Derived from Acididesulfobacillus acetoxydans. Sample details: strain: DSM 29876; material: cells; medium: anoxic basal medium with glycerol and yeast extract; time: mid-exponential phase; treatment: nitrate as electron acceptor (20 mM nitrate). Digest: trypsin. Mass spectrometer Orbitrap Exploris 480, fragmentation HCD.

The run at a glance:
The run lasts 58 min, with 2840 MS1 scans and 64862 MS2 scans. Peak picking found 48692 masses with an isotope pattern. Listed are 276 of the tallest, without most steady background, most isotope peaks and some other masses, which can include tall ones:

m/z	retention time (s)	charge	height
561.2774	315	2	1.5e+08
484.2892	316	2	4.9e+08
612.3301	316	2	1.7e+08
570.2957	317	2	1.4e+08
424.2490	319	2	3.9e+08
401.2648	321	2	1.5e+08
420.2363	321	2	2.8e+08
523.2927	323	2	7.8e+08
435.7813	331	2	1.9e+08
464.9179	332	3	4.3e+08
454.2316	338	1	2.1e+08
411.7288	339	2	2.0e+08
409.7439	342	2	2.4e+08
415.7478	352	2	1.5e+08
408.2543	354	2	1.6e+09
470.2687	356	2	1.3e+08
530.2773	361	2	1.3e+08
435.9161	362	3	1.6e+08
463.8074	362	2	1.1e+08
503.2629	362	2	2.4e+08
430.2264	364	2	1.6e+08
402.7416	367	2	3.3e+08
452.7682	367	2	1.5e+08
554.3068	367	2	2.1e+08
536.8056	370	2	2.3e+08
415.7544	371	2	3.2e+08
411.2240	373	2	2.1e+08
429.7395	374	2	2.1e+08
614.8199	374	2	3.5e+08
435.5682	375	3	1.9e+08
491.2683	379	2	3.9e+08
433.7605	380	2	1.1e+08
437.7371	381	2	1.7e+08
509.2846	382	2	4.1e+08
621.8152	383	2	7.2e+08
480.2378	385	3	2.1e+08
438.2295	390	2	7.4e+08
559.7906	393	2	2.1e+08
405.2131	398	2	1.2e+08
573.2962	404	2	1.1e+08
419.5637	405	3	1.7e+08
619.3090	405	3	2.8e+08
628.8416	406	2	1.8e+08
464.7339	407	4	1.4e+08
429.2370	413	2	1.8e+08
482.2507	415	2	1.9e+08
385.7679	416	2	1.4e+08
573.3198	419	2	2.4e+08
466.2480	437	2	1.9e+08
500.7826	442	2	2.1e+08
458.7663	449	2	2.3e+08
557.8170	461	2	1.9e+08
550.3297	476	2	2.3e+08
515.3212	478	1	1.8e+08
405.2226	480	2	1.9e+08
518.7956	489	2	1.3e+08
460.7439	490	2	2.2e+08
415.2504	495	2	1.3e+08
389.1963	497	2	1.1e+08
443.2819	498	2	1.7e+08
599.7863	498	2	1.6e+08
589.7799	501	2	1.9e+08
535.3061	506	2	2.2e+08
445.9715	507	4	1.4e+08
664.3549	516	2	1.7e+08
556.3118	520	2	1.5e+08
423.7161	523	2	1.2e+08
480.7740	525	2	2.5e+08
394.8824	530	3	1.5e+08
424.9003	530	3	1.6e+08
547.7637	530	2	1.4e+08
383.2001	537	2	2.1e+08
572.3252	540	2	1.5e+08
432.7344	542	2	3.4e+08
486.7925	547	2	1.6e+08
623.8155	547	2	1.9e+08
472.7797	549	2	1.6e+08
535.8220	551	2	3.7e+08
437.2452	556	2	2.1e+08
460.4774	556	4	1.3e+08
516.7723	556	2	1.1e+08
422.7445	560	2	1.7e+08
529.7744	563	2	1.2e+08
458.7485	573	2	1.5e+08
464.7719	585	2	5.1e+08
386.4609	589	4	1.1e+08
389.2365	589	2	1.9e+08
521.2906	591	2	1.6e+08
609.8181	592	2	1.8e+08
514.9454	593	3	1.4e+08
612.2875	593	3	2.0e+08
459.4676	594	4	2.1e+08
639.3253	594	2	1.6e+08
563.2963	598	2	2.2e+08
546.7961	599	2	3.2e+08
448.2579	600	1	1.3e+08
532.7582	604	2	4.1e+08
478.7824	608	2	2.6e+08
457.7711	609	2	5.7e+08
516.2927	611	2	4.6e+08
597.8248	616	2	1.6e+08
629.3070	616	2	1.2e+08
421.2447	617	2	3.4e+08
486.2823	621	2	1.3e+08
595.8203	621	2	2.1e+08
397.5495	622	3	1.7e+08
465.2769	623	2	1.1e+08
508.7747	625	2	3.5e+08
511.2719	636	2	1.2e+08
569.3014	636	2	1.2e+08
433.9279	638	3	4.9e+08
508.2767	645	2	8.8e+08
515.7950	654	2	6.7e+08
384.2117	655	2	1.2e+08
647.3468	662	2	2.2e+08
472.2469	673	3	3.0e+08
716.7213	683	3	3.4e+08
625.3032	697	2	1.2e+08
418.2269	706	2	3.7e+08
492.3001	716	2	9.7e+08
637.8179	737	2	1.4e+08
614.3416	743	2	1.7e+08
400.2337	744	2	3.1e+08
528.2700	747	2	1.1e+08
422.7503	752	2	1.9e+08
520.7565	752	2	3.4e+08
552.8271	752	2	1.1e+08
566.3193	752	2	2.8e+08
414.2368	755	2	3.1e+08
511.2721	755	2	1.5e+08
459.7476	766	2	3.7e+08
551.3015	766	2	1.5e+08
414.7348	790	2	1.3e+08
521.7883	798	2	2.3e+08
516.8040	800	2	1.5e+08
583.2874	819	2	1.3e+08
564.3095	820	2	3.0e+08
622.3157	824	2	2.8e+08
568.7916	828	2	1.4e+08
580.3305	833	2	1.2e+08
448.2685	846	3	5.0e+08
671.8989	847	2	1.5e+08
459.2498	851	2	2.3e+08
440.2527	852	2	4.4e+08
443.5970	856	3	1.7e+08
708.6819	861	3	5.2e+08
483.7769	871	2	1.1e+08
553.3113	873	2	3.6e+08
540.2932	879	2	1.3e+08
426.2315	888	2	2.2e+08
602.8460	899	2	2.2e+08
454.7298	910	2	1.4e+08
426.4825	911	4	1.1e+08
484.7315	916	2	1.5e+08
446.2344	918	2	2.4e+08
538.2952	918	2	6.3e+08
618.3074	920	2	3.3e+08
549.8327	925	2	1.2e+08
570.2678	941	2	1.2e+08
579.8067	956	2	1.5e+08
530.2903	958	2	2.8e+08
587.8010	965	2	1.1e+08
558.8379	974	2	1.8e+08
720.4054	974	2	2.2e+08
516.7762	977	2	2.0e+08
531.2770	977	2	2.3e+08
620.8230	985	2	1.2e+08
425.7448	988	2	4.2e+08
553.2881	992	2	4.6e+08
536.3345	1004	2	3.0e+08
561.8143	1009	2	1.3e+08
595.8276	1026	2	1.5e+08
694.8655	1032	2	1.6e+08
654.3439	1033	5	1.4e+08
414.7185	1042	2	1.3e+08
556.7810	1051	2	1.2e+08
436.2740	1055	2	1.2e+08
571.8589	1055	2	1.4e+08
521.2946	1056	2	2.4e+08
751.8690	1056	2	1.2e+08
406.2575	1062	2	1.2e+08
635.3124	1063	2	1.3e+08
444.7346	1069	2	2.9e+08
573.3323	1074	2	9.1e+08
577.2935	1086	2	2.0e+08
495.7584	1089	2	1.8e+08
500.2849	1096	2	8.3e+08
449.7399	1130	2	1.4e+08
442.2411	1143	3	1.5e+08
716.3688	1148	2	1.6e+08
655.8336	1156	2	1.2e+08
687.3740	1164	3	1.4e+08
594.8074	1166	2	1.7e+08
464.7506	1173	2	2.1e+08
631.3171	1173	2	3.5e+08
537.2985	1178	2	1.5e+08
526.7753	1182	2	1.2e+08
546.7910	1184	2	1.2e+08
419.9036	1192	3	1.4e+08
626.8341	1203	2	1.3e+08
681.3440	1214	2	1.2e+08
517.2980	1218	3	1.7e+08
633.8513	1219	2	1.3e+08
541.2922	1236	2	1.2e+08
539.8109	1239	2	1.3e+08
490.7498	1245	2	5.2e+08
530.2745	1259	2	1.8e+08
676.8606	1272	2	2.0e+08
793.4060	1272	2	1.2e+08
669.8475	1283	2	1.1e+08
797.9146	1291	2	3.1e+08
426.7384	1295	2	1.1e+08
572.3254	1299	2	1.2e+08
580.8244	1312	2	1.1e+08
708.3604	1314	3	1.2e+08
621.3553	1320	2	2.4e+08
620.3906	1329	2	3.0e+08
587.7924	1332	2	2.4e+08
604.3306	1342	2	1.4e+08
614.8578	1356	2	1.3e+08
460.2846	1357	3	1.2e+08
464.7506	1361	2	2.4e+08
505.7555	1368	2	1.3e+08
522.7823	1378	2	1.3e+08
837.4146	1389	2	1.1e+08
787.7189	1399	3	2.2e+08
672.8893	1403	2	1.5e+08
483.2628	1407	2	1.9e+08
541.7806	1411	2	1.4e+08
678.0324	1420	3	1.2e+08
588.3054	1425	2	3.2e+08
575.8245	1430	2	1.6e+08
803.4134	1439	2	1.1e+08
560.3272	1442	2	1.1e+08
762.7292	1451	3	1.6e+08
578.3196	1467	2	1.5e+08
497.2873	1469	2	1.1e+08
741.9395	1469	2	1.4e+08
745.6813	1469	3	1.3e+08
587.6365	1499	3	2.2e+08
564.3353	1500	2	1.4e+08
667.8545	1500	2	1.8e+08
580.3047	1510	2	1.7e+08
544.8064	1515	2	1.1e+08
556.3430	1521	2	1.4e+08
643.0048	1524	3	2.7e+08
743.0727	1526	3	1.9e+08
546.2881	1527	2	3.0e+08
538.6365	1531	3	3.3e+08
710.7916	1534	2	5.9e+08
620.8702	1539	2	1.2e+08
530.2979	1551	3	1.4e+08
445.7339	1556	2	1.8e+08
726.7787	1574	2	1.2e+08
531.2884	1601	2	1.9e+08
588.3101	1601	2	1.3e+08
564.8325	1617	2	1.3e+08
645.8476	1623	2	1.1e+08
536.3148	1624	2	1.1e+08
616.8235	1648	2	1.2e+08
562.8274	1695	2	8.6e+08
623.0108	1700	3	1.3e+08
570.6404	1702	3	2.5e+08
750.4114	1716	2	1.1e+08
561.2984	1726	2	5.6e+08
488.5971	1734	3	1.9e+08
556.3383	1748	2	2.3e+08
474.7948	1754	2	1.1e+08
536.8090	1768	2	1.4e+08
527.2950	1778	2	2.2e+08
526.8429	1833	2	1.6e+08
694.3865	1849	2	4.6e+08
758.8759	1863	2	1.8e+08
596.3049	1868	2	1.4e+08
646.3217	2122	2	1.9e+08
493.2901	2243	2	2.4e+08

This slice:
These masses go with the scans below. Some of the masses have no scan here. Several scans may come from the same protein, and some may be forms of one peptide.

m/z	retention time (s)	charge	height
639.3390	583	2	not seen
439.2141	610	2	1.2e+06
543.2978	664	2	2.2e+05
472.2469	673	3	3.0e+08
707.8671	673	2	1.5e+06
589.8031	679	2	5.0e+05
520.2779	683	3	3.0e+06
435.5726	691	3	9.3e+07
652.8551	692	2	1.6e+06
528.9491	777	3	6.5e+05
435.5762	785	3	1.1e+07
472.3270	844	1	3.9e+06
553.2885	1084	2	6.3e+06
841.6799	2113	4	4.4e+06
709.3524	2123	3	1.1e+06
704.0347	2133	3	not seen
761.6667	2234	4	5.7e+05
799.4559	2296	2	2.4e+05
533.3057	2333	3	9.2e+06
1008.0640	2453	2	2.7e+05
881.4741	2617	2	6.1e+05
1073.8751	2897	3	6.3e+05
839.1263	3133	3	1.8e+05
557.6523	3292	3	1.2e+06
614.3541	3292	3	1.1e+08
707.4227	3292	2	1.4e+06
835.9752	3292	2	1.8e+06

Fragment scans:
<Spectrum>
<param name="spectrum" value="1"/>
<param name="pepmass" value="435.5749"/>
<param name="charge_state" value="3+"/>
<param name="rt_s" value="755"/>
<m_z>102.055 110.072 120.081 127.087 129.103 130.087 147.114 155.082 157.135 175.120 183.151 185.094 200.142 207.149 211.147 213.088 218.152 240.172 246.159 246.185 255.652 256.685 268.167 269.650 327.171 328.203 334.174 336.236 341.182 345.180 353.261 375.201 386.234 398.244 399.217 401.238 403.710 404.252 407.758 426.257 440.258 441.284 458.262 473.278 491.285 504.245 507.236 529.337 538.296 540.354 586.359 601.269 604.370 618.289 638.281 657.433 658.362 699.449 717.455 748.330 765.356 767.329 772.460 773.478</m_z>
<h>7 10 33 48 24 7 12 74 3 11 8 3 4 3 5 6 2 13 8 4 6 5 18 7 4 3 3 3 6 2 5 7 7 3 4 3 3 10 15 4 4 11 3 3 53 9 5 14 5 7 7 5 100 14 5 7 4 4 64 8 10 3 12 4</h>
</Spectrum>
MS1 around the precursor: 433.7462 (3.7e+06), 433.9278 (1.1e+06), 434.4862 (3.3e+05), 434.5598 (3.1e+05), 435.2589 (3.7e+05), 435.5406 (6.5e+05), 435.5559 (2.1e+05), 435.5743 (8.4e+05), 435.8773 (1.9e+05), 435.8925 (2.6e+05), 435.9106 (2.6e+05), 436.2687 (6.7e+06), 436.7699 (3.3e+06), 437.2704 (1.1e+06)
Assignments: 175.120 [y1]; 246.159 [y2]; 375.201 [y3]; 504.245 [y4]; 618.289 [y5]; 765.356 [y6]; 200.142 [b2]; 328.203 [b3]; 441.284 [b4]; 540.354 [b5]; 401.238 [b7++]; 601.269 [y5-NH3]; 748.330 [y6-NH3]; 102.055 [imm E]; 120.081 [imm F]
Potential peptides: {"AKQIVFNEEAR": "99%"}
Source protein: Chaperonin GroEL (groEL, A0A8S0XW11)
Probably mixed in: GPILSGTVK, charge 2, m/z 436.27; its peaks: 147.114 [y1]; 155.082 [b2]; 246.185 [y2]; 268.167 [b3]; 404.252 [y4]; 491.285 [y5]; 604.370 [y6]; 717.455 [y7]

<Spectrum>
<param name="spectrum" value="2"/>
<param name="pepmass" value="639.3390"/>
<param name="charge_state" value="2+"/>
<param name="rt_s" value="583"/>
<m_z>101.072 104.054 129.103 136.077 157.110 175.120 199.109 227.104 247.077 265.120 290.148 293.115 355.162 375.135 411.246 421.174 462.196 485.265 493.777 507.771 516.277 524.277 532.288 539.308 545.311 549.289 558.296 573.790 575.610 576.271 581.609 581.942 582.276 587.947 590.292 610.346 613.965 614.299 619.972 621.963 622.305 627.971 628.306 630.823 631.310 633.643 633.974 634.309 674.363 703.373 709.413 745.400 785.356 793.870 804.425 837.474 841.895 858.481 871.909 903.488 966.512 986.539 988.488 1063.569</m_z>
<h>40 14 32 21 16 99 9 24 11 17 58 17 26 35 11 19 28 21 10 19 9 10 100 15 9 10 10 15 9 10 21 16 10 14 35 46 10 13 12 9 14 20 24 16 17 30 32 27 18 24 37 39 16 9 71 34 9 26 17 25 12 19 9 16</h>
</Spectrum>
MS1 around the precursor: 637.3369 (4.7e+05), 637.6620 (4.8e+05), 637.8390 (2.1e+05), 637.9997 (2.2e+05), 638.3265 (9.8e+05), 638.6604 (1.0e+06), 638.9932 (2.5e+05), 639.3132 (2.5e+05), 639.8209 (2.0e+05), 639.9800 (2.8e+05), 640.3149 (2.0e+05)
Assignments: 175.120 [y1]; 411.246 [y3]; 539.308 [y4]; 610.346 [y5]; 709.413 [y6]; 837.474 [y7]; 966.512 [y8]; 1063.569 [y9]; 532.288 [y9++]; 157.110 [y1-H2O]; 630.823 [parent-NH3++]; 355.162 [PEQ internal]; 101.072 [imm Q]
Potential peptides: {"VDPEQVAQHVR": "99%"}
Source protein: Malate dehydrogenase (Oxaloacetate-decarboxylating) (DEACI_2825, A0A8S0XCG2)

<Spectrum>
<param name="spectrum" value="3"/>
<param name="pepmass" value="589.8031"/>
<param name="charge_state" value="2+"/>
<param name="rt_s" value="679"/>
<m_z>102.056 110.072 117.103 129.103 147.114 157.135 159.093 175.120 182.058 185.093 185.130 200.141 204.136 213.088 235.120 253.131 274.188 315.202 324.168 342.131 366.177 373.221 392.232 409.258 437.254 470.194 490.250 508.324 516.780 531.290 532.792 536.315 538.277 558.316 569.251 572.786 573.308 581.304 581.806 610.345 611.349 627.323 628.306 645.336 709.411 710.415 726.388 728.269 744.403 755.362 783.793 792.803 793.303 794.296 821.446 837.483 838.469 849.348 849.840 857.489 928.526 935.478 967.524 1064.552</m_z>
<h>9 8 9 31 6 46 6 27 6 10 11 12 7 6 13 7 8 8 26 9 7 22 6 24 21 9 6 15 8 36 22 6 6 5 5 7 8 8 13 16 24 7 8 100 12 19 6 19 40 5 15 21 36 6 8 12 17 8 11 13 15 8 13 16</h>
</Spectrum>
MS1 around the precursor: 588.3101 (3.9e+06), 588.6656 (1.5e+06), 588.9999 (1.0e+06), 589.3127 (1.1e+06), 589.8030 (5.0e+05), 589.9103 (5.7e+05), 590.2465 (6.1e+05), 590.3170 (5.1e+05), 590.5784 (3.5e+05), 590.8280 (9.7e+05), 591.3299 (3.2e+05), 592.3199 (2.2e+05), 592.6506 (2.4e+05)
Relative to scan 2, this peptide measures about 99.07 Da lighter. Shared peaks include scan 2's y1, y5, y6 and y7.
Assignments: 175.120 [y1]; 274.188 [y2]; 610.345 [y5]; 709.411 [y6]; 837.483 [y7]; 213.088 [b2]; 342.131 [b3]; 470.194 [b4]; 185.093 [a2]; 102.056 [imm E]; 110.072 [imm H]
Potential peptides: {"DPEQVAQHVR": "85%"}
Source protein: Malate dehydrogenase (Oxaloacetate-decarboxylating) (DEACI_2825, A0A8S0XCG2)

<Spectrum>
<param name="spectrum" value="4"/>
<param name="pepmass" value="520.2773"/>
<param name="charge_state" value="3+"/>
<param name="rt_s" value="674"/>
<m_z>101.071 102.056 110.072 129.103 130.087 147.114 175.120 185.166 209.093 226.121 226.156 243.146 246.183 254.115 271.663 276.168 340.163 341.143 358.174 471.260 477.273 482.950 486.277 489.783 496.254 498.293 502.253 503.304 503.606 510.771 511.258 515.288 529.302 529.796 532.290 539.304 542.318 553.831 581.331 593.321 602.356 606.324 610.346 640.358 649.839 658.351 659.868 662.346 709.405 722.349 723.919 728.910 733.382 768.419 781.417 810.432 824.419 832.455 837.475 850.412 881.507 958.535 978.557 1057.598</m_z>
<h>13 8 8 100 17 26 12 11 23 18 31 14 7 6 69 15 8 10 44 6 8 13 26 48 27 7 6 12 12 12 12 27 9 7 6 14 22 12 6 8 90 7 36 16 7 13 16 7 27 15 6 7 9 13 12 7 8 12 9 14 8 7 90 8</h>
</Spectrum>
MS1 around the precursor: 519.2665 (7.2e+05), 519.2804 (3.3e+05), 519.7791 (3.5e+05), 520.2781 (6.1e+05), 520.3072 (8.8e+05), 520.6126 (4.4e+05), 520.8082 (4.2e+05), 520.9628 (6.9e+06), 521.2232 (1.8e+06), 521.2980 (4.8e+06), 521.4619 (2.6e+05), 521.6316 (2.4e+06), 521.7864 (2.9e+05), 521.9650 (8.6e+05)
Relative to scan 2, this peptide measures about 281.15 Da heavier. Shared peaks include scan 2's y1, y4, y5, y7 and y9++.
Assignments: 175.120 [y1]; 539.304 [y4]; 610.346 [y5]; 837.475 [y7]; 532.290 [y9++]; 496.254 [b4]; 722.349 [b6]; 850.412 [b7]; 593.321 [y5-NH3]; 502.253 [b9-NH3++]; 101.071 [imm Q]; 102.056 [imm E]; 110.072 [imm H]
Potential peptides: {"KH(ox)VDPEQVAQHVR": "70%"}
Source protein: Malate dehydrogenase (Oxaloacetate-decarboxylating) (DEACI_2825, A0A8S0XCG2), if the peptide is right

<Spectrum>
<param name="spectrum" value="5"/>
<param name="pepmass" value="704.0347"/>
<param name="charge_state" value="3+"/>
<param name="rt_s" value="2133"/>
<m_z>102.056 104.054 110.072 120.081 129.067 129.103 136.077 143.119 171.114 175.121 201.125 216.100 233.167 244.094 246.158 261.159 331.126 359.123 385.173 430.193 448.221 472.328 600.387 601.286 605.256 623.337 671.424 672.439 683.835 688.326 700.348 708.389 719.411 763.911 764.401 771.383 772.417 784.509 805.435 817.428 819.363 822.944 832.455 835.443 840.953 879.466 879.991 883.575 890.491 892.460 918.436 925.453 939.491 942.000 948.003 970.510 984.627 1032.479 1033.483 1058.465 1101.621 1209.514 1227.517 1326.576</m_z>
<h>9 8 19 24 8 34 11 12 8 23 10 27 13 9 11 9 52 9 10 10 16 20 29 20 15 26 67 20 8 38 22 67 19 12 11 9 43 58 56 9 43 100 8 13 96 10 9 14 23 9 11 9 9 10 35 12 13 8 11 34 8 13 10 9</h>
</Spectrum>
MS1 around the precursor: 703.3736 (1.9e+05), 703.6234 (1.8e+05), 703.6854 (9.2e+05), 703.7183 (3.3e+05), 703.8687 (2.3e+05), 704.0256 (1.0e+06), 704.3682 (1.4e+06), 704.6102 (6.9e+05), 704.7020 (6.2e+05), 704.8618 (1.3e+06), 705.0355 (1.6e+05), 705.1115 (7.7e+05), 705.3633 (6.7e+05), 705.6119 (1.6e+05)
Assignments: 175.121 [y1]; 472.328 [y4]; 600.387 [y5]; 671.424 [y6]; 784.509 [y7]; 883.575 [y8]; 984.627 [y9]; 805.435 [y16++]; 840.953 [y17++]; 890.491 [y18++]; 948.003 [y19++]; 216.100 [b2]; 331.126 [b3]; 430.193 [b4]; 1227.517 [b13]; 1326.576 [b14]; 939.491 [y19-NH3++]; 1209.514 [b13-H2O]; 129.067 [AG internal]; 143.119 [VA-CO internal]; 171.114 [VA internal]; 201.125 [TV internal]
Potential peptides: {"TNDVAGDGTTTATVLAQAIIR with a sodium ion in place of a proton (+21.982 Da); the site is not settled": "90%"}
Source protein: Chaperonin GroEL (groEL, A0A8S0XW11)

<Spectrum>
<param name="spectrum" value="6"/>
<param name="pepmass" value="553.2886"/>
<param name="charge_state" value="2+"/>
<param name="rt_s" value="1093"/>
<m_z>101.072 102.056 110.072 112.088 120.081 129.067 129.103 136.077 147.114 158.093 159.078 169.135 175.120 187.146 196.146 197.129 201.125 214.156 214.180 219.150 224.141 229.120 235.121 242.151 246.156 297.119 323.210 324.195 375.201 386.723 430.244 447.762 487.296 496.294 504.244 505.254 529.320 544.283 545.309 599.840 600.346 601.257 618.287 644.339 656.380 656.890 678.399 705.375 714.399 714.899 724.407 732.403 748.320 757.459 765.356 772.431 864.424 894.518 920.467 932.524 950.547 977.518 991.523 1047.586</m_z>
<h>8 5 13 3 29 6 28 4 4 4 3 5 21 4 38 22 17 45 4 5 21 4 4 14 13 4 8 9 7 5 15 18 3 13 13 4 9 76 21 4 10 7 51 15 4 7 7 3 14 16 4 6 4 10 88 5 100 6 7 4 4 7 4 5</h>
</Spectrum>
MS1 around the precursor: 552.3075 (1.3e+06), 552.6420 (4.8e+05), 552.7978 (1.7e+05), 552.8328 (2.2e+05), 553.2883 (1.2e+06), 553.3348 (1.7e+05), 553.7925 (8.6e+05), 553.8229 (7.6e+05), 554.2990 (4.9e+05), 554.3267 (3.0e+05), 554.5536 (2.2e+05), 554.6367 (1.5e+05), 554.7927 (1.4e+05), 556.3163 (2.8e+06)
Compared with scan 1, this peptide measures about 199.14 Da lighter. Recurring here: that scan's y1, y2, y3, y4, y5 and y6. Moved by the same mass: that scan's b4 to 242.151 (b2 here).
Assignments: 175.120 [y1]; 246.156 [y2]; 375.201 [y3]; 504.244 [y4]; 618.287 [y5]; 765.356 [y6]; 864.424 [y7]; 977.518 [y8]; 242.151 [b2]; 158.093 [y1-NH3]; 601.257 [y5-NH3]; 224.141 [b2-H2O]; 323.210 [b3-H2O]; 324.195 [b3-NH3]; 101.072 [a1]; 214.156 [a2]; 544.283 [parent-H2O++]; 102.056 [imm E]; 112.088 [imm R-NH3]; 120.081 [imm F]
Potential peptides: {"QIVFNEEAR": "99%"}
Source protein: Chaperonin GroEL (groEL, A0A8S0XW11)

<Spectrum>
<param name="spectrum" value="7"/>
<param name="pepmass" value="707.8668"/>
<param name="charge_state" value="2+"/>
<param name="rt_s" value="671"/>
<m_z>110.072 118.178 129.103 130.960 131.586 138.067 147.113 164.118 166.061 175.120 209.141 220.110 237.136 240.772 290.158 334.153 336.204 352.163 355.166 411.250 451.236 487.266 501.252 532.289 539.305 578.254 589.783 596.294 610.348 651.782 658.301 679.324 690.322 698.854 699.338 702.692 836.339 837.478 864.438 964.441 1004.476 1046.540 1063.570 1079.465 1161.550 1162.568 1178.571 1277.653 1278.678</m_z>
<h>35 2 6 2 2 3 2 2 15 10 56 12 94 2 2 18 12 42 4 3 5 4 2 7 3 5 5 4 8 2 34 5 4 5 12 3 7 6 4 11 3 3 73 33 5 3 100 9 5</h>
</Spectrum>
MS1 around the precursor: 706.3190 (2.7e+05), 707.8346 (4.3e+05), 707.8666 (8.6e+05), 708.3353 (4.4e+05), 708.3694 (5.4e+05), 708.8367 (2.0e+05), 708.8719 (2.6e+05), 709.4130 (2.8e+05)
Relative to scan 2, this peptide measures about 137.06 Da heavier. Recurring here: scan 2's y1, y3, y4, y5, y7, y9 and y9++.
Assignments: 175.120 [y1]; 411.250 [y3]; 539.305 [y4]; 610.348 [y5]; 837.478 [y7]; 1063.570 [y9]; 532.289 [y9++]; 1178.571 [y10]; 1277.653 [y11]; 237.136 [b2]; 352.163 [b3]; 578.254 [b5]; 1004.476 [b9]; 1046.540 [y9-NH3]; 1161.550 [y10-NH3]; 334.153 [b3-H2O]; 209.141 [a2]; 698.854 [parent-H2O++]; 699.338 [parent-NH3++]; 110.072 [imm H]
Potential peptides: {"HVDPEQVAQHVR": "99%"}
Source protein: Malate dehydrogenase (Oxaloacetate-decarboxylating) (DEACI_2825, A0A8S0XCG2)

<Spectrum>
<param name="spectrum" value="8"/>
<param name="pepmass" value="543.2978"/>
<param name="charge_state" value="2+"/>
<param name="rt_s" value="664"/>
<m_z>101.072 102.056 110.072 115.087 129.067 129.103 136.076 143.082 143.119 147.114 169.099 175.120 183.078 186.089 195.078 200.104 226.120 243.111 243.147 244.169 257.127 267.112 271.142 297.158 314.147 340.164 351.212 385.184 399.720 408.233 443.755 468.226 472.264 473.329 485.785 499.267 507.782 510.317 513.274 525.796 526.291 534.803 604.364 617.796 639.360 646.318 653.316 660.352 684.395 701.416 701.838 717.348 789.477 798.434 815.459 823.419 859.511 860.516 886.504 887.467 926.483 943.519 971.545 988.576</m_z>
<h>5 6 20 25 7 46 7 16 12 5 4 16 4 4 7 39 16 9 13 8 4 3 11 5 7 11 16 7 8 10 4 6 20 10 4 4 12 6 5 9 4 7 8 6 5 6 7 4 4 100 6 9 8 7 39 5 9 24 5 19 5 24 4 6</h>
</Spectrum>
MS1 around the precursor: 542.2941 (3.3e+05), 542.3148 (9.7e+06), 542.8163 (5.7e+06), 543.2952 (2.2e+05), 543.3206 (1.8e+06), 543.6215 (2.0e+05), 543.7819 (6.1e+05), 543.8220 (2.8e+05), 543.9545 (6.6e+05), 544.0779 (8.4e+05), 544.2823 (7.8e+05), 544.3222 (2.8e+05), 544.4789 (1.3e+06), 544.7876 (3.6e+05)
Assignments: 175.120 [y1]; 604.364 [y5]; 701.416 [y6]; 351.212 [y6++]; 815.459 [y7]; 408.233 [y7++]; 886.504 [y8]; 443.755 [y8++]; 943.519 [y9]; 472.264 [y9++]; 507.782 [y10++]; 143.082 [b2]; 200.104 [b3]; 271.142 [b4]; 385.184 [b5]; 684.395 [y6-NH3]; 798.434 [y7-NH3]; 399.720 [y7-NH3++]; 499.267 [y10-NH3++]; 115.087 [a2]; 243.147 [a4]; 101.072 [AG-CO internal]; 129.067 [AG internal]; 186.089 [AN internal]; 243.111 [GAN internal]; 314.147 [AGAN internal]; 340.164 [GANP internal]
Potential peptides: {"AAGANPMGIKR": "99%"}
Source protein: Chaperonin GroEL (groEL, A0A8S0XW11)

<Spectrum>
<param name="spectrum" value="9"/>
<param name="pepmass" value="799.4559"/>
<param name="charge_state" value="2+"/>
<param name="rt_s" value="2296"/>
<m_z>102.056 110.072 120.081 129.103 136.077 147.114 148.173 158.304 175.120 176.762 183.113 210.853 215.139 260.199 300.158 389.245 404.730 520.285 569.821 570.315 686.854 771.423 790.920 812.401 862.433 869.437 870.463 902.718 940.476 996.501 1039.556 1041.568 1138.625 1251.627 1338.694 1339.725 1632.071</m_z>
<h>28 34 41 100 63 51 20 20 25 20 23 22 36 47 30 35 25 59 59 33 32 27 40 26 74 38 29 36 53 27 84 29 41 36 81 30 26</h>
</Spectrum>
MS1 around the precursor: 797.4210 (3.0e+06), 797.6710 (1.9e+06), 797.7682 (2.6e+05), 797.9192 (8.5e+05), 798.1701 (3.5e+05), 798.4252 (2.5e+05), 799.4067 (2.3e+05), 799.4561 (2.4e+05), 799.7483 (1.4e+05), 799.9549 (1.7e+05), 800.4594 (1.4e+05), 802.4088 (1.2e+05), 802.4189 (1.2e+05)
Assignments: 147.114 [y1]; 260.199 [y2]; 389.245 [y3]; 869.437 [b8]; 940.476 [b9]; 1039.556 [b10]; 520.285 [b10++]; 1138.625 [b11]; 569.821 [b11++]; 1338.694 [b13]; 129.103 [y1-H2O]; 790.920 [parent-NH3++]; 300.158 [GIE internal]; 102.056 [imm E]
Potential peptides: {"RGIEQAVDAVVAELK": "99%"}
Source protein: Chaperonin GroEL (groEL, A0A8S0XW11)

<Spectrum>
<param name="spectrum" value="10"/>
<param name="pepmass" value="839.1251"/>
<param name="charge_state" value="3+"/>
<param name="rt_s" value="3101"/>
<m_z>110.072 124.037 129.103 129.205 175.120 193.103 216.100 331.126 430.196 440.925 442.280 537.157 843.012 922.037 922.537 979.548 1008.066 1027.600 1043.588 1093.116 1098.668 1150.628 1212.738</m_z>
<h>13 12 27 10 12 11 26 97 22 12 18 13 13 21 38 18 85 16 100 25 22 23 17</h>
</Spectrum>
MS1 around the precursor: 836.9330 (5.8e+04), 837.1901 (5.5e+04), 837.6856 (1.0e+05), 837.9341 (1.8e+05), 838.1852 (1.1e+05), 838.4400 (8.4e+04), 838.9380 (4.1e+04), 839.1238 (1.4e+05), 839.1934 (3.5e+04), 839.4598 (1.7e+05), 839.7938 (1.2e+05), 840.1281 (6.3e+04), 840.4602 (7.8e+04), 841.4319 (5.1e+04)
Compared with scan 5, the neutral mass is about 405.27 Da heavier. The peaks in common include scan 5's b2, b3 and b4. Shifted by that mass, divided by the ion's charge: that scan's y16++ to 1008.066 (y20++ here), y17++ to 1043.588 (y21++ here), y18++ to 1093.116 (y22++ here), y19++ to 1150.628 (y23++ here).
Assignments: 1098.668 [y10]; 843.012 [y16++]; 922.037 [y18++]; 979.548 [y19++]; 1008.066 [y20++]; 1043.588 [y21++]; 1093.116 [y22++]; 1150.628 [y23++]; 216.100 [b2]; 331.126 [b3]; 430.196 [b4]; 129.103 [y1-H2O]; 922.537 [y18++ isotope]
Potential peptides: {"TNDVAGDGTTTATVLAQAIIREGLK": "90%"}
Source protein: Chaperonin GroEL (groEL, A0A8S0XW11)

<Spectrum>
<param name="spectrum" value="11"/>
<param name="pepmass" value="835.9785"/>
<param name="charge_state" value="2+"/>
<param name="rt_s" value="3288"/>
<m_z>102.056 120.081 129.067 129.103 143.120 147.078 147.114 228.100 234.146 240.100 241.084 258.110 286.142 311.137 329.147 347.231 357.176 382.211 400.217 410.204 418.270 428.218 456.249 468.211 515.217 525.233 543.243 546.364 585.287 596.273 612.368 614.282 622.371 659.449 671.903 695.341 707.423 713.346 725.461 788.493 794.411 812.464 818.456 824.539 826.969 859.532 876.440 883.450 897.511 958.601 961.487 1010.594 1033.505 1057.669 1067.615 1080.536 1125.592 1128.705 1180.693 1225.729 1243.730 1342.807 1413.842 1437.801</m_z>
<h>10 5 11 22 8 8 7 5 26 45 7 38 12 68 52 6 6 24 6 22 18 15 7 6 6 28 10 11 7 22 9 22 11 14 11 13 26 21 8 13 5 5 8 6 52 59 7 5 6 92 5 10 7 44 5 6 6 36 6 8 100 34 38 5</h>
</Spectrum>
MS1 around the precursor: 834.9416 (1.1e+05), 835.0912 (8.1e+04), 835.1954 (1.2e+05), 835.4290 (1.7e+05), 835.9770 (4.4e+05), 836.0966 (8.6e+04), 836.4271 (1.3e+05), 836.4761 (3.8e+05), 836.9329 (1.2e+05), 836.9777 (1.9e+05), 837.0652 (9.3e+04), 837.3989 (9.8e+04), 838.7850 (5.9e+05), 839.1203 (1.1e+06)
Assignments: 147.114 [y1]; 234.146 [y2]; 347.231 [y3]; 418.270 [y4]; 546.364 [y5]; 659.449 [y6]; 788.493 [y7]; 859.532 [y8]; 958.601 [y9]; 1057.669 [y10]; 1128.705 [y11]; 1243.730 [y12]; 622.371 [y12++]; 1342.807 [y13]; 671.903 [y13++]; 1413.842 [y14]; 707.423 [y14++]; 258.110 [b2]; 329.147 [b3]; 428.218 [b4]; 543.243 [b5]; 614.282 [b6]; 713.346 [b7]; 883.450 [b9]; 1125.592 [b11]; 1437.801 [b14]; 129.103 [y1-H2O]; 1225.729 [y12-H2O]; 240.100 [b2-H2O]; 241.084 [b2-NH3]; 311.137 [b3-H2O]; 410.204 [b4-H2O]; 525.233 [b5-H2O]; 596.273 [b6-H2O]; 695.341 [b7-H2O]; 794.411 [b8-H2O]; 102.056 [a1]; 826.969 [parent-H2O++]; 286.142 [AVD internal]; 357.176 [AVDA internal]
Potential peptides: {"EQAVDAVVAELKAISK": "99%"}
Source protein: Chaperonin GroEL (groEL, A0A8S0XW11)

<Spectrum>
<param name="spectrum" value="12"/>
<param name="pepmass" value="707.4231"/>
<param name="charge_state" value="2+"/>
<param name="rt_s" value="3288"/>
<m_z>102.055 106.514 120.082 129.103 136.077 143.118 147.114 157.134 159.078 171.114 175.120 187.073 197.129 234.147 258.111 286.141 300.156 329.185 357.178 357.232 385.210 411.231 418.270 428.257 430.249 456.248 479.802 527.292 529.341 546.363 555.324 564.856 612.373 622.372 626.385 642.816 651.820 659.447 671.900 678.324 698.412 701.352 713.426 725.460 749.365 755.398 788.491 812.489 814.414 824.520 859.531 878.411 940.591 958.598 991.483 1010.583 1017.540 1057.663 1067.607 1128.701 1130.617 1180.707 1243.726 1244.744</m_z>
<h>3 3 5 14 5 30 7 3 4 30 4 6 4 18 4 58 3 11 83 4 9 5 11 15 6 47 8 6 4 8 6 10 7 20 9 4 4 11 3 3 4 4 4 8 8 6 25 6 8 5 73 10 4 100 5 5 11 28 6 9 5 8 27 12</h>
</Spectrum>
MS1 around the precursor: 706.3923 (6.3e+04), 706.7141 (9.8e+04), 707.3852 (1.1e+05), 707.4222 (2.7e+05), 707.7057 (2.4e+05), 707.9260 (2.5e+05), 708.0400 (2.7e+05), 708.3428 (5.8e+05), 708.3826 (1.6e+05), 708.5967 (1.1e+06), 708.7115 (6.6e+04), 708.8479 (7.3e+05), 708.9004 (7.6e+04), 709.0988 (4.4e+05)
Against scan 11, the neutral mass is about 257.11 Da lighter. The two peak together, so the shorter may have broken off the longer in the ion source. Recurring here: scan 11's y7, y8, y9, y10, y11, y12, y12++ and y13++. Shifted by that mass: scan 11's b4 to 171.114 (b2 here), b6 to 357.178 (b4 here), b14 to 1180.707 (b12 here).
Assignments: 147.114 [y1]; 234.147 [y2]; 418.270 [y4]; 546.363 [y5]; 659.447 [y6]; 788.491 [y7]; 859.531 [y8]; 958.598 [y9]; 479.802 [y9++]; 1057.663 [y10]; 529.341 [y10++]; 1128.701 [y11]; 564.856 [y11++]; 1243.726 [y12]; 622.372 [y12++]; 671.900 [y13++]; 171.114 [b2]; 286.141 [b3]; 357.178 [b4]; 456.248 [b5]; 555.324 [b6]; 755.398 [b8]; 1067.607 [b11]; 1180.707 [b12]; 129.103 [y1-H2O]; 940.591 [y9-H2O]; 143.118 [a2]; 329.185 [a4]; 698.412 [parent-H2O++]; 159.078 [DA-CO internal]; 187.073 [DA internal]; 300.156 [VAE internal]; 385.210 [VDAV internal]; 102.055 [imm E]
Potential peptides: {"AVDAVVAELKAISK": "99%"}
Source protein: Chaperonin GroEL (groEL, A0A8S0XW11)

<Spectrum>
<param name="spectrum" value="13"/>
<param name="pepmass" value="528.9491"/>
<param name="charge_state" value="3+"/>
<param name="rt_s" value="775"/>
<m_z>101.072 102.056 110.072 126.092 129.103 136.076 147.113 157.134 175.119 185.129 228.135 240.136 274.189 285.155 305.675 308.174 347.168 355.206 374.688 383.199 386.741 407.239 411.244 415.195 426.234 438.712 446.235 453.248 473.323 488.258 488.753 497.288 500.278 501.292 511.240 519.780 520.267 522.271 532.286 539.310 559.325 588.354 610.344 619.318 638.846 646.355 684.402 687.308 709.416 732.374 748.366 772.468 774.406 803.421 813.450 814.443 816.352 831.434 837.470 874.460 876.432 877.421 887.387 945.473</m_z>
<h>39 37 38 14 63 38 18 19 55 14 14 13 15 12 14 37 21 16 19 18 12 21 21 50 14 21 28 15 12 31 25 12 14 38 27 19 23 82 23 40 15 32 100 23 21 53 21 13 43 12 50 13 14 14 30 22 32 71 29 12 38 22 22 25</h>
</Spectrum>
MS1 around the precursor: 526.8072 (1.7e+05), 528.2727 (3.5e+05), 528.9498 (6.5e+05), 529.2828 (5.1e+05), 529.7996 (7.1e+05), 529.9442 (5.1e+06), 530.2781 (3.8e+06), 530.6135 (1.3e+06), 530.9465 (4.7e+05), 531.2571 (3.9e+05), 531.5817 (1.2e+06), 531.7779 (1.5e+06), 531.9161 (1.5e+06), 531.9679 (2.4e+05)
Against scan 7, this peptide measures about 170.11 Da heavier. The peaks in common include scan 7's y1, y3, y4, y5, y7 and y9++. Shifted by that mass: scan 7's b2 to 407.239 (b3 here), b3 to 522.271 (b4 here), b5 to 748.366 (b6 here).
Assignments: 175.119 [y1]; 274.189 [y2]; 411.244 [y3]; 539.310 [y4]; 610.344 [y5]; 305.675 [y5++]; 709.416 [y6]; 355.206 [y6++]; 837.470 [y7]; 532.286 [y9++]; 308.174 [b2]; 407.239 [b3]; 522.271 [b4]; 619.318 [b5]; 748.366 [b6]; 374.688 [b6++]; 876.432 [b7]; 438.712 [b7++]; 488.258 [b8++]; 101.072 [imm Q]; 102.056 [imm E]; 110.072 [imm H]; 126.092 [imm K(ac)-NH3]
Potential peptides: {"K(ac)HVDPEQVAQHVR": "95%"}
Source protein: Malate dehydrogenase (Oxaloacetate-decarboxylating) (DEACI_2825, A0A8S0XCG2)
Probably mixed in: LNGQSLVGDR, charge 2, m/z 529.79; its peaks: 228.135 [b2]; 285.155 [b3]; 347.168 [y3]; 446.235 [y4]; 559.325 [y5]; 646.355 [y6]; 831.434 [y8]; 945.473 [y9]

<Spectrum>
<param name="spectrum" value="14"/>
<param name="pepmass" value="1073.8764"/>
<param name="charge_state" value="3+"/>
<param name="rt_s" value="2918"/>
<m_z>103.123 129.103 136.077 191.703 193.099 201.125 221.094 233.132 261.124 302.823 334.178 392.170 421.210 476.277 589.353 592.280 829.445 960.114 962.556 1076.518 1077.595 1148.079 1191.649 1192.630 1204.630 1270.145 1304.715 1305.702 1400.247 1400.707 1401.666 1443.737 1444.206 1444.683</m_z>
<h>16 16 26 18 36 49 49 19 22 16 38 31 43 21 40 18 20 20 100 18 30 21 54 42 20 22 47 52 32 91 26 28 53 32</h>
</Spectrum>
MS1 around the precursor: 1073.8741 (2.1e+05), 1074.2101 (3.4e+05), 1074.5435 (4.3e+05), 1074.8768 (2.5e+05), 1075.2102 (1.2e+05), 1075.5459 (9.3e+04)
Assignments: 476.277 [y4]; 589.353 [y5]; 962.556 [y8]; 1077.595 [y9]; 1191.649 [y10]; 1304.715 [y11]; 1148.079 [y20++]; 1204.630 [y21++]; 1270.145 [y22++]; 1443.737 [y25++]; 221.094 [b2]; 334.178 [b3]; 421.210 [b4]; 129.103 [y1-H2O]; 193.099 [a2]; 201.125 [IS internal]; 233.132 [PY-CO internal]; 261.124 [PY internal]; 136.077 [imm Y]
Potential peptides: {"GYISPYMITDTDKMEAVLNDPYILITDK": "90%"}
Source protein: Chaperonin GroEL (groEL, A0A8S0XW11)

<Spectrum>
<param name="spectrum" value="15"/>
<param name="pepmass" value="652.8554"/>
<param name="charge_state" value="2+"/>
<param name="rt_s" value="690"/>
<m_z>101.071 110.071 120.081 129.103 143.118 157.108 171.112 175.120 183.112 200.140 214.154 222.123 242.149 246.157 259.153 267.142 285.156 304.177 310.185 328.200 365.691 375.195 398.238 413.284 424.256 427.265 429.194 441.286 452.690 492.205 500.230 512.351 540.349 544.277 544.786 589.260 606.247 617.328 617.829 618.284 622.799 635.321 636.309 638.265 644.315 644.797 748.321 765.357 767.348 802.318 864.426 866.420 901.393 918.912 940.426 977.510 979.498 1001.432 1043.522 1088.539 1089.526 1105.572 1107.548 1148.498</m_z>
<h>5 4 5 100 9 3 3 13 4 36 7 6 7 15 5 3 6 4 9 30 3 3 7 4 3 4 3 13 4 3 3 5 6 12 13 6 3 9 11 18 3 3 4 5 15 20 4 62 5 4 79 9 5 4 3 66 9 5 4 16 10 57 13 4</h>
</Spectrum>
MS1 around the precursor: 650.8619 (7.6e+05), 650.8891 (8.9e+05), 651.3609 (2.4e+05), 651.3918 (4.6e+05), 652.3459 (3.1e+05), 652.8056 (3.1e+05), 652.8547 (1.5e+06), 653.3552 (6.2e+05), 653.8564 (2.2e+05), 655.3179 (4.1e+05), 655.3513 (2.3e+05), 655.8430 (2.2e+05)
Same neutral mass as scan 1, at another charge. Shared peaks include that scan's b3, b4, b5, y1, y2, y3, y5 and y6.
Assignments: 175.120 [y1]; 246.157 [y2]; 375.195 [y3]; 618.284 [y5]; 765.357 [y6]; 864.426 [y7]; 977.510 [y8]; 1105.572 [y9]; 617.328 [y10++]; 200.140 [b2]; 328.200 [b3]; 441.286 [b4]; 540.349 [b5]; 157.108 [y1-H2O]; 748.321 [y6-NH3]; 1088.539 [y9-NH3]; 544.277 [y9-H2O++]; 183.112 [b2-NH3]; 310.185 [b3-H2O]; 424.256 [b4-NH3]; 214.154 [QI-CO internal]; 242.149 [QI internal]; 101.071 [imm Q]; 120.081 [imm F]; 617.829 [y10++ isotope]
Potential peptides: {"AKQIVFNEEAR": "99%"}
Source protein: Chaperonin GroEL (groEL, A0A8S0XW11)

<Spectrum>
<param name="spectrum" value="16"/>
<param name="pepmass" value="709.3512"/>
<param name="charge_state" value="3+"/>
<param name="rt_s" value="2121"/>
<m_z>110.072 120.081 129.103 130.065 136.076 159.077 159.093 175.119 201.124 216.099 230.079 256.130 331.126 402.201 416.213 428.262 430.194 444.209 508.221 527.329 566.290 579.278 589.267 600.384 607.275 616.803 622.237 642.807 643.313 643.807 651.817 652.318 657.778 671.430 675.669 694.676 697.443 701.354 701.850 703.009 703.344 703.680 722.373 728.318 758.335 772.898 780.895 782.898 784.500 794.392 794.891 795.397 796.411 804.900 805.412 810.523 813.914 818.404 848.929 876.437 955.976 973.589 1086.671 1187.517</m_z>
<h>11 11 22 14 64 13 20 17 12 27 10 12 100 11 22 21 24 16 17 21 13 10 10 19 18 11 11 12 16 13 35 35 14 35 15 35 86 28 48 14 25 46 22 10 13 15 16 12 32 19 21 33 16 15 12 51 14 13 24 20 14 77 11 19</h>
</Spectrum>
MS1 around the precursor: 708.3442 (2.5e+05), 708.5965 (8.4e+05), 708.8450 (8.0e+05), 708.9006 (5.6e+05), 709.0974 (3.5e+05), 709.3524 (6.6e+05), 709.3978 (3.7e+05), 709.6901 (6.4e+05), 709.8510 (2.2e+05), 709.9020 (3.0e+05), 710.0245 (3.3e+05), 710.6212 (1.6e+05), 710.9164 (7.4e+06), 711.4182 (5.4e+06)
Assignments: 175.119 [y1]; 600.384 [y5]; 671.430 [y6]; 784.500 [y7]; 848.929 [y17++]; 955.976 [y19++]; 675.669 [y20+++]; 216.099 [b2]; 331.126 [b3]; 430.194 [b4]; 804.900 [y16-NH3++]; 402.201 [a4]; 703.344 [parent-H2O+++]; 703.680 [parent-NH3+++]
Potential peptides: {"TNDVAGDGTTTATVLAQAIIR with a calcium ion in place of two protons (+37.947 Da) (unlocalised)": "40%"}
Source protein: Chaperonin GroEL (groEL, A0A8S0XW11), if the peptide is right

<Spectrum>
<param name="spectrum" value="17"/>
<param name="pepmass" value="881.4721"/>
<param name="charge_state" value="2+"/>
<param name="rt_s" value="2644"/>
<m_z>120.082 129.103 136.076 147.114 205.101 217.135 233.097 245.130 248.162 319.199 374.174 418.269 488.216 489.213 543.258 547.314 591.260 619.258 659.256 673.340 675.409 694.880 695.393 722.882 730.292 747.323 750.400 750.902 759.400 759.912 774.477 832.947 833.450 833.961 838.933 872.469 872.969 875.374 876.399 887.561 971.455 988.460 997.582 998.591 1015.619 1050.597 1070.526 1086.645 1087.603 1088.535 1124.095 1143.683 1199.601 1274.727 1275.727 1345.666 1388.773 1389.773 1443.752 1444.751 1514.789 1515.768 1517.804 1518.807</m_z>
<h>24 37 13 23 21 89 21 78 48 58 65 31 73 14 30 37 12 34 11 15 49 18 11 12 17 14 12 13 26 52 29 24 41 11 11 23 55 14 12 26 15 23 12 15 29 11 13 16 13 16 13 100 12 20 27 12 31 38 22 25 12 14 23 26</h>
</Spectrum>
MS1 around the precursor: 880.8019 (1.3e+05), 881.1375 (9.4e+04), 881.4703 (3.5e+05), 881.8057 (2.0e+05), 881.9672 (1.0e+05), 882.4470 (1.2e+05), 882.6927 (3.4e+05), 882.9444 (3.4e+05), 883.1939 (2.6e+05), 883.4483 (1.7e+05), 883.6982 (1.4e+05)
Assignments: 147.114 [y1]; 248.162 [y2]; 319.199 [y3]; 418.269 [y4]; 547.314 [y5]; 675.409 [y6]; 774.477 [y7]; 887.561 [y8]; 1015.619 [y9]; 1086.645 [y10]; 1143.683 [y11]; 1274.727 [y12]; 1388.773 [y13]; 694.880 [y13++]; 1517.804 [y14]; 759.400 [y14++]; 832.947 [y15++]; 245.130 [b2]; 374.174 [b3]; 488.216 [b4]; 619.258 [b5]; 747.323 [b7]; 875.374 [b8]; 988.460 [b9]; 1443.752 [b13]; 1514.789 [b14]; 129.103 [y1-H2O]; 998.591 [y9-NH3]; 750.400 [y14-H2O++]; 750.902 [y14-NH3++]; 659.256 [b6-NH3]; 730.292 [b7-NH3]; 217.135 [a2]; 591.260 [a5]; 872.469 [parent-H2O++]; 872.969 [parent-NH3++]; 120.082 [imm F]; 833.450 [y15++ isotope]; 1275.727 [y12 isotope]; 1389.773 [y13 isotope]; 1444.751 [b13 isotope]; 1518.807 [y14 isotope]
Potential peptides: {"PFENMGAQLVKEVATK": "99%"}
Source protein: Chaperonin GroEL (groEL, A0A8S0XW11)

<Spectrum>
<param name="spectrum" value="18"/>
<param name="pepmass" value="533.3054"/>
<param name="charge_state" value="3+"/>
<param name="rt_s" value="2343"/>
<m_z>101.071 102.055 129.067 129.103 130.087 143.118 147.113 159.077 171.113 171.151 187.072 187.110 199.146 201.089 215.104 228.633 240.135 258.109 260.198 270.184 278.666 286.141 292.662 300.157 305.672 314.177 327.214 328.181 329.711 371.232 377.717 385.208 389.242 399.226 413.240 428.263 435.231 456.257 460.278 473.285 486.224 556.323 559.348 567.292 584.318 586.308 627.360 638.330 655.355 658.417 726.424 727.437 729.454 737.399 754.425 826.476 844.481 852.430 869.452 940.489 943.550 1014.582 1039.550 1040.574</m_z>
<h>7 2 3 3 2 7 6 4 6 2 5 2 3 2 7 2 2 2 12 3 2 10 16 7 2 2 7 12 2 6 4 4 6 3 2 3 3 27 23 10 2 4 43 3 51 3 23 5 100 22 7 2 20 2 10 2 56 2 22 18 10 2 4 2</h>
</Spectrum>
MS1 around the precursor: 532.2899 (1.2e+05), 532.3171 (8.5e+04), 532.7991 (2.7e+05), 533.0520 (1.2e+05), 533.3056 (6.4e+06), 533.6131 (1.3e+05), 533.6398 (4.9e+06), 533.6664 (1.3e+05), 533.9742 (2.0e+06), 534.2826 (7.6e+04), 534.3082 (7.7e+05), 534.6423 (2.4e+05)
Same neutral mass as scan 9, at another charge. Shared peaks include that scan's b8, b9, b10, y1, y2 and y3.
Assignments: 147.113 [y1]; 260.198 [y2]; 389.242 [y3]; 460.278 [y4]; 559.348 [y5]; 658.417 [y6]; 329.711 [y6++]; 729.454 [y7]; 844.481 [y8]; 943.550 [y9]; 1014.582 [y10]; 327.214 [b3]; 456.257 [b4]; 228.633 [b4++]; 584.318 [b5]; 292.662 [b5++]; 655.355 [b6]; 328.181 [b6++]; 754.425 [b7]; 377.717 [b7++]; 869.452 [b8]; 435.231 [b8++]; 940.489 [b9]; 1039.550 [b10]; 129.103 [y1-H2O]; 130.087 [y1-NH3]; 371.232 [y3-H2O]; 826.476 [y8-H2O]; 567.292 [b5-NH3]; 638.330 [b6-NH3]; 737.399 [b7-NH3]; 852.430 [b8-NH3]; 428.263 [a4]; 556.323 [a5]; 627.360 [a6]; 726.424 [a7]; 143.118 [GI-CO internal]; 159.077 [DA-CO internal]; 171.113 [GI internal]; 171.151 [VV-CO internal]; 187.072 [DA internal]; 187.110 [VD-CO internal]; 199.146 [VV internal]; 201.089 [AE internal]; 215.104 [VD internal]; 258.109 [EQ internal]; 270.184 [AVV internal]; 286.141 [AVD internal]; 300.157 [GIE internal]; 385.208 [VDAV internal]; 399.226 [VVAE internal]; 413.240 [VAEL internal]; 101.071 [imm Q]; 102.055 [imm E]
Potential peptides: {"RGIEQAVDAVVAELK": "99%"}
Source protein: Chaperonin GroEL (groEL, A0A8S0XW11)

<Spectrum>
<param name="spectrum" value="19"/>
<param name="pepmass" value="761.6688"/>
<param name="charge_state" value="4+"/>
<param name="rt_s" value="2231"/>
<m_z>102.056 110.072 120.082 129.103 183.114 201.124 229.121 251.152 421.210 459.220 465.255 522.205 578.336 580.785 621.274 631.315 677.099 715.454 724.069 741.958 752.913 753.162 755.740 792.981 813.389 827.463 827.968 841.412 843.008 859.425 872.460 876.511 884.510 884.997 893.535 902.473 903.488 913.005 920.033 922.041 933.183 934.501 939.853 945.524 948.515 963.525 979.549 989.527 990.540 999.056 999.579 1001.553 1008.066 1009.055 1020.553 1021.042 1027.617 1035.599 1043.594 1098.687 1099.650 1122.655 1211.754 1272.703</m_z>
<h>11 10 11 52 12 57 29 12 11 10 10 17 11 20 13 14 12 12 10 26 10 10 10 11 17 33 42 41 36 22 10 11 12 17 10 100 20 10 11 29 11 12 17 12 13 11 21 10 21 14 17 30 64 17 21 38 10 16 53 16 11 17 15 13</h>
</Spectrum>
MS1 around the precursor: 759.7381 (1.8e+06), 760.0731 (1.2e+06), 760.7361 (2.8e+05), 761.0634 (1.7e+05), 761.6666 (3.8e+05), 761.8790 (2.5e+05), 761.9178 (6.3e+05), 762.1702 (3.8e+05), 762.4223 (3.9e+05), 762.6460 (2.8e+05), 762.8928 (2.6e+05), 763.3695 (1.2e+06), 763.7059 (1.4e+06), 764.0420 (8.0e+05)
Against scan 10, the neutral mass is about 528.29 Da heavier. The peaks in common include scan 10's y10, y16++, y18++, y19++, y20++ and y21++. Shifted by that mass: scan 10's b3 to 859.425 (b8 here).
Assignments: 715.454 [y6]; 1027.617 [y9]; 1098.687 [y10]; 1211.754 [y11]; 741.958 [y14++]; 843.008 [y16++]; 893.535 [y17++]; 922.041 [y18++]; 979.549 [y19++]; 1008.066 [y20++]; 1043.594 [y21++]; 229.121 [b2]; 859.425 [b8]; 129.103 [y1-H2O]; 884.510 [y17-H2O++]; 884.997 [y17-NH3++]; 999.056 [y20-H2O++]; 841.412 [b8-H2O]; 421.210 [b8-H2O++]; 621.274 [b13-NH3++]; 102.056 [a1]; 201.124 [a2]; 459.220 [KTND internal]
Potential peptides: {"EVATKTNDVAGDGTTTATVLAQAIIREGLK": "90%"}
Source protein: Chaperonin GroEL (groEL, A0A8S0XW11)

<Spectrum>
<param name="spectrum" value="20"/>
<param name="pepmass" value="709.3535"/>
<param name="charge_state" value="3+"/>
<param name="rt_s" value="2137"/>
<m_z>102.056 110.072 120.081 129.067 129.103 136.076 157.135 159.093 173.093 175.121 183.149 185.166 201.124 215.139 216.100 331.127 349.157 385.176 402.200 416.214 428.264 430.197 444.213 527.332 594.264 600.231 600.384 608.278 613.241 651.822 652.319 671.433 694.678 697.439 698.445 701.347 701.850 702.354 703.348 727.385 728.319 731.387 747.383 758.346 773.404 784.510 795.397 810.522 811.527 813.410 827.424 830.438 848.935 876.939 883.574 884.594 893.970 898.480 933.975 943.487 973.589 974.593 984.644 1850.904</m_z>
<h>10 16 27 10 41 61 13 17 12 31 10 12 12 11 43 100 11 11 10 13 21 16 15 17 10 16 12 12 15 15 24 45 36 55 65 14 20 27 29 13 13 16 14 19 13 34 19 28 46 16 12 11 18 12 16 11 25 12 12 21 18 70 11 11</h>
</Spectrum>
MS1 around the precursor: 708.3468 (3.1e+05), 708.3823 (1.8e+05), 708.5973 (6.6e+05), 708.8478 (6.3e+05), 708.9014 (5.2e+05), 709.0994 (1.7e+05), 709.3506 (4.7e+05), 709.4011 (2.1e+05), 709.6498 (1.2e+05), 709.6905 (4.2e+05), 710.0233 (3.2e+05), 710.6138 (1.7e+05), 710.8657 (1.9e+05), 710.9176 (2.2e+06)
Assignments: 175.121 [y1]; 600.384 [y5]; 671.433 [y6]; 784.510 [y7]; 883.574 [y8]; 984.644 [y9]; 813.410 [y16++]; 848.935 [y17++]; 898.480 [y18++]; 216.100 [b2]; 331.127 [b3]; 430.197 [b4]; 402.200 [a4]; 703.348 [parent-H2O+++]
Potential peptides: {"TNDVAGDGTTTATVLAQAIIR with a calcium ion in place of two protons (+37.947 Da) (unlocalised)": "40%"}
Source protein: Chaperonin GroEL (groEL, A0A8S0XW11), if the peptide is right

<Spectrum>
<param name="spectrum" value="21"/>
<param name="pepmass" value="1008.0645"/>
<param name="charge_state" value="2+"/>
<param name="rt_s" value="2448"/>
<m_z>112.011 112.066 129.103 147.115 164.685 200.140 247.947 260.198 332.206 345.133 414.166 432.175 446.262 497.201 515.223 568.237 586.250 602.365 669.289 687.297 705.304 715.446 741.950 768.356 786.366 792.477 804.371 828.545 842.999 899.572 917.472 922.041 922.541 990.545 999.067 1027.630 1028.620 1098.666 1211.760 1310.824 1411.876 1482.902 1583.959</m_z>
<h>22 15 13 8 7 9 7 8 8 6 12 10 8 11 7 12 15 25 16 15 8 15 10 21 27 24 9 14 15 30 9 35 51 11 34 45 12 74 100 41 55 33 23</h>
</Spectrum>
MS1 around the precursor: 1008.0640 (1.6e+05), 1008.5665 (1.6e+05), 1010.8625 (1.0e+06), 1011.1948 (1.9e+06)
Relative to scan 10, this peptide measures about 500.24 Da lighter. Recurring here: scan 10's y10, y16++ and y18++.
Assignments: 147.115 [y1]; 260.198 [y2]; 446.262 [y4]; 602.365 [y5]; 715.446 [y6]; 828.545 [y7]; 899.572 [y8]; 1027.630 [y9]; 1098.666 [y10]; 1211.760 [y11]; 1310.824 [y12]; 1411.876 [y13]; 1482.902 [y14]; 741.950 [y14++]; 1583.959 [y15]; 792.477 [y15++]; 842.999 [y16++]; 922.041 [y18++]; 432.175 [b5]; 705.304 [b8]; 804.371 [b9]; 917.472 [b10]; 129.103 [y1-H2O]; 414.166 [b5-H2O]; 586.250 [b7-H2O]; 687.297 [b8-H2O]; 786.366 [b9-H2O]; 999.067 [parent-H2O++]; 922.541 [y18++ isotope]
Potential peptides: {"GDGTTTATVLAQAIIREGLK": "99%"}
Source protein: Chaperonin GroEL (groEL, A0A8S0XW11)

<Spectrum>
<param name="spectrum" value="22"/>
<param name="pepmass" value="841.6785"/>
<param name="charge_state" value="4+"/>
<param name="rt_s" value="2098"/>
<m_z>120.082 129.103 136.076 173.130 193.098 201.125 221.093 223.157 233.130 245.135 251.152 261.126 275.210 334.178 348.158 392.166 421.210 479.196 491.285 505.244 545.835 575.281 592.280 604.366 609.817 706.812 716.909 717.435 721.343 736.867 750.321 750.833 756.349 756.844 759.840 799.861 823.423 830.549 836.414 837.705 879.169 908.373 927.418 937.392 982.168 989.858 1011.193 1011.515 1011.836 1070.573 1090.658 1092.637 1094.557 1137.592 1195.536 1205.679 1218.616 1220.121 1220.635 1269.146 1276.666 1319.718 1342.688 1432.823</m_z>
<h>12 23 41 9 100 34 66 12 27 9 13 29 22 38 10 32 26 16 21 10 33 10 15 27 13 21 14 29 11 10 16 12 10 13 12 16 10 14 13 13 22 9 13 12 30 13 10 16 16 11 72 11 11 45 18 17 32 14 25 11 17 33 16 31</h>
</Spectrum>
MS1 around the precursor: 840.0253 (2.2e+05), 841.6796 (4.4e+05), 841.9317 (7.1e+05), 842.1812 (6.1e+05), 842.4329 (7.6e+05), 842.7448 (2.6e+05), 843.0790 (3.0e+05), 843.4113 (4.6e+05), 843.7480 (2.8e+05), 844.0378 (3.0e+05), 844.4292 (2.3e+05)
Relative to scan 14, this peptide measures about 144.08 Da heavier. The peaks in common include scan 14's b2, b3 and b4. Moved by the same mass, divided by the ion's charge: scan 14's y20++ to 1220.121 (y21++ here), y21++ to 1276.666 (y22++ here).
Assignments: 275.210 [y2]; 491.285 [y4]; 604.366 [y5]; 830.549 [y7]; 1090.658 [y9]; 545.835 [y9++]; 1205.679 [y10]; 1319.718 [y11]; 1432.823 [y12]; 716.909 [y12++]; 1220.121 [y21++]; 1276.666 [y22++]; 221.093 [b2]; 334.178 [b3]; 421.210 [b4]; 129.103 [y1-H2O]; 193.098 [a2]; 173.130 [IS-CO internal]; 201.125 [IS internal]; 233.130 [PY-CO internal]; 245.135 [MI internal]; 261.126 [PY internal]; 348.158 [SPY internal]; 392.166 [PYM internal]; 479.196 [SPYM internal]; 136.076 [imm Y]
Potential peptides: {"GYISPYMITDTDKM(ox)EAVLNDPYILITDKK": "85%"}
Source protein: Chaperonin GroEL (groEL, A0A8S0XW11)

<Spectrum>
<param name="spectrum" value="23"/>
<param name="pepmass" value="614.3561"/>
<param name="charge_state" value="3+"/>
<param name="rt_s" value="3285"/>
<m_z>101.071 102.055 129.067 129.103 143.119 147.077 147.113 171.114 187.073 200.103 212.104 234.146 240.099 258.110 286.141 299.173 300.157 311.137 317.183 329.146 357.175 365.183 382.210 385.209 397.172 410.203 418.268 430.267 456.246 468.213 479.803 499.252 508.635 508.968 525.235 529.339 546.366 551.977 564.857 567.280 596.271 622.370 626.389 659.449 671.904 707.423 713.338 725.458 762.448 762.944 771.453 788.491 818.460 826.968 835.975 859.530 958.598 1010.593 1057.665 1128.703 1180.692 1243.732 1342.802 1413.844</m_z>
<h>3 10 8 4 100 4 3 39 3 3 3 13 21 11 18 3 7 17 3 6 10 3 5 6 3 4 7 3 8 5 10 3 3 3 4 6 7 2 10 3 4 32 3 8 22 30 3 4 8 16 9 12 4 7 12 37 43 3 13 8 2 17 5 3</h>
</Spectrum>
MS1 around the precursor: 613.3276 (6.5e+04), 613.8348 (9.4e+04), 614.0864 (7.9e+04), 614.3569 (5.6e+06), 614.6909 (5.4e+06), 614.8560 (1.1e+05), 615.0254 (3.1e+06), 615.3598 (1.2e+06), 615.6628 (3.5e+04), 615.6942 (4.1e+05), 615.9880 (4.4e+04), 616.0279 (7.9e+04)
Compared with scan 11, the neutral mass is about 170.10 Da heavier. The two peak together, so the shorter may have broken off the longer in the ion source. Recurring here: scan 11's y10, y11, y12, y12++, y13, y13++, y14 and y14++. Moved by the same mass: that scan's b3 to 499.252 (b5 here).
Assignments: 147.113 [y1]; 234.146 [y2]; 418.268 [y4]; 546.366 [y5]; 659.449 [y6]; 788.491 [y7]; 859.530 [y8]; 430.267 [y8++]; 958.598 [y9]; 479.803 [y9++]; 1057.665 [y10]; 529.339 [y10++]; 1128.703 [y11]; 564.857 [y11++]; 1243.732 [y12]; 622.370 [y12++]; 1342.802 [y13]; 671.904 [y13++]; 1413.844 [y14]; 707.423 [y14++]; 771.453 [y15++]; 835.975 [y16++]; 171.114 [b2]; 300.157 [b3]; 499.252 [b5]; 129.103 [y1-H2O]; 762.448 [y15-H2O++]; 762.944 [y15-NH3++]; 826.968 [y16-H2O++]; 410.203 [b4-H2O]; 143.119 [a2]; 187.073 [DA internal]; 200.103 [QA internal]; 240.099 [EQ-H2O internal]; 258.110 [EQ internal]; 286.141 [AVD internal]; 299.173 [QAV internal]; 311.137 [EQA-H2O internal]; 329.146 [EQA internal]; 385.209 [VDAV internal]; 101.071 [imm Q]; 102.055 [imm E]
Potential peptides: {"GIEQAVDAVVAELKAISK": "99%"}
Source protein: Chaperonin GroEL (groEL, A0A8S0XW11)

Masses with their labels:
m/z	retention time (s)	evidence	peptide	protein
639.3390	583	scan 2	VDPEQVAQHVR	Malate dehydrogenase (Oxaloacetate-decarboxylating) (A0A8S0XCG2)
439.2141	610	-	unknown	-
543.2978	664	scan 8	AAGANPMGIKR	groEL
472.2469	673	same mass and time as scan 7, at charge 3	HVDPEQVAQHVR	Malate dehydrogenase (Oxaloacetate-decarboxylating) (A0A8S0XCG2)
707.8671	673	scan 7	HVDPEQVAQHVR	Malate dehydrogenase (Oxaloacetate-decarboxylating) (A0A8S0XCG2)
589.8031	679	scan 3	DPEQVAQHVR	Malate dehydrogenase (Oxaloacetate-decarboxylating) (A0A8S0XCG2)
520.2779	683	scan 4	KH(ox)VDPEQVAQHVR (uncertain)	Malate dehydrogenase (Oxaloacetate-decarboxylating) (A0A8S0XCG2), if the peptide is right
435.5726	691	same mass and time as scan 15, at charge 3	AKQIVFNEEAR	groEL
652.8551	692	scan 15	AKQIVFNEEAR	groEL
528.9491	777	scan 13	K(ac)HVDPEQVAQHVR	Malate dehydrogenase (Oxaloacetate-decarboxylating) (A0A8S0XCG2)
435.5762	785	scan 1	AKQIVFNEEAR	groEL
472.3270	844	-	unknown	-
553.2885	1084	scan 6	QIVFNEEAR	groEL
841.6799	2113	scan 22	GYISPYMITDTDKM(ox)EAVLNDPYILITDKK	groEL
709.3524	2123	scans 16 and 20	TNDVAGDGTTTATVLAQAIIR + a calcium ion in place of two protons (+37.947 Da) (site open) (only a guess)	groEL, if the peptide is right
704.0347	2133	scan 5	TNDVAGDGTTTATVLAQAIIR plus a sodium ion in place of a proton (+21.982 Da), site not determined	groEL
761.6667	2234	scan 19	EVATKTNDVAGDGTTTATVLAQAIIREGLK	groEL
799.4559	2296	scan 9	RGIEQAVDAVVAELK	groEL
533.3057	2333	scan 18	RGIEQAVDAVVAELK	groEL
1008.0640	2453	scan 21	GDGTTTATVLAQAIIREGLK	groEL
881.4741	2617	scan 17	PFENMGAQLVKEVATK	groEL
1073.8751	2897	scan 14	GYISPYMITDTDKMEAVLNDPYILITDK	groEL
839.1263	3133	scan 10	TNDVAGDGTTTATVLAQAIIREGLK	groEL
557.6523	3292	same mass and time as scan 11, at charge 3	EQAVDAVVAELKAISK	groEL
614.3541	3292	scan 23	GIEQAVDAVVAELKAISK	groEL
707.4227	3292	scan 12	AVDAVVAELKAISK	groEL
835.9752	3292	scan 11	EQAVDAVVAELKAISK	groEL

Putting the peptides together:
- Scans 1, 5, 6, 8, 9, 10, 11, 12, 14, 15, 17, 18, 19, 21, 22 and 23: 14 peptides of Chaperonin GroEL (groEL, A0A8S0XW11). These scans cover residues 2-12, 64-104, 107-135 and 196-224 of its 546 residues. Scans 16 and 20 may belong here too.
- Scans 2, 3, 7 and 13: 4 peptides of Malate dehydrogenase (Oxaloacetate-decarboxylating) (DEACI_2825, A0A8S0XCG2). These scans cover residues 391-403 of its 409 residues. Scan 4 may belong here too.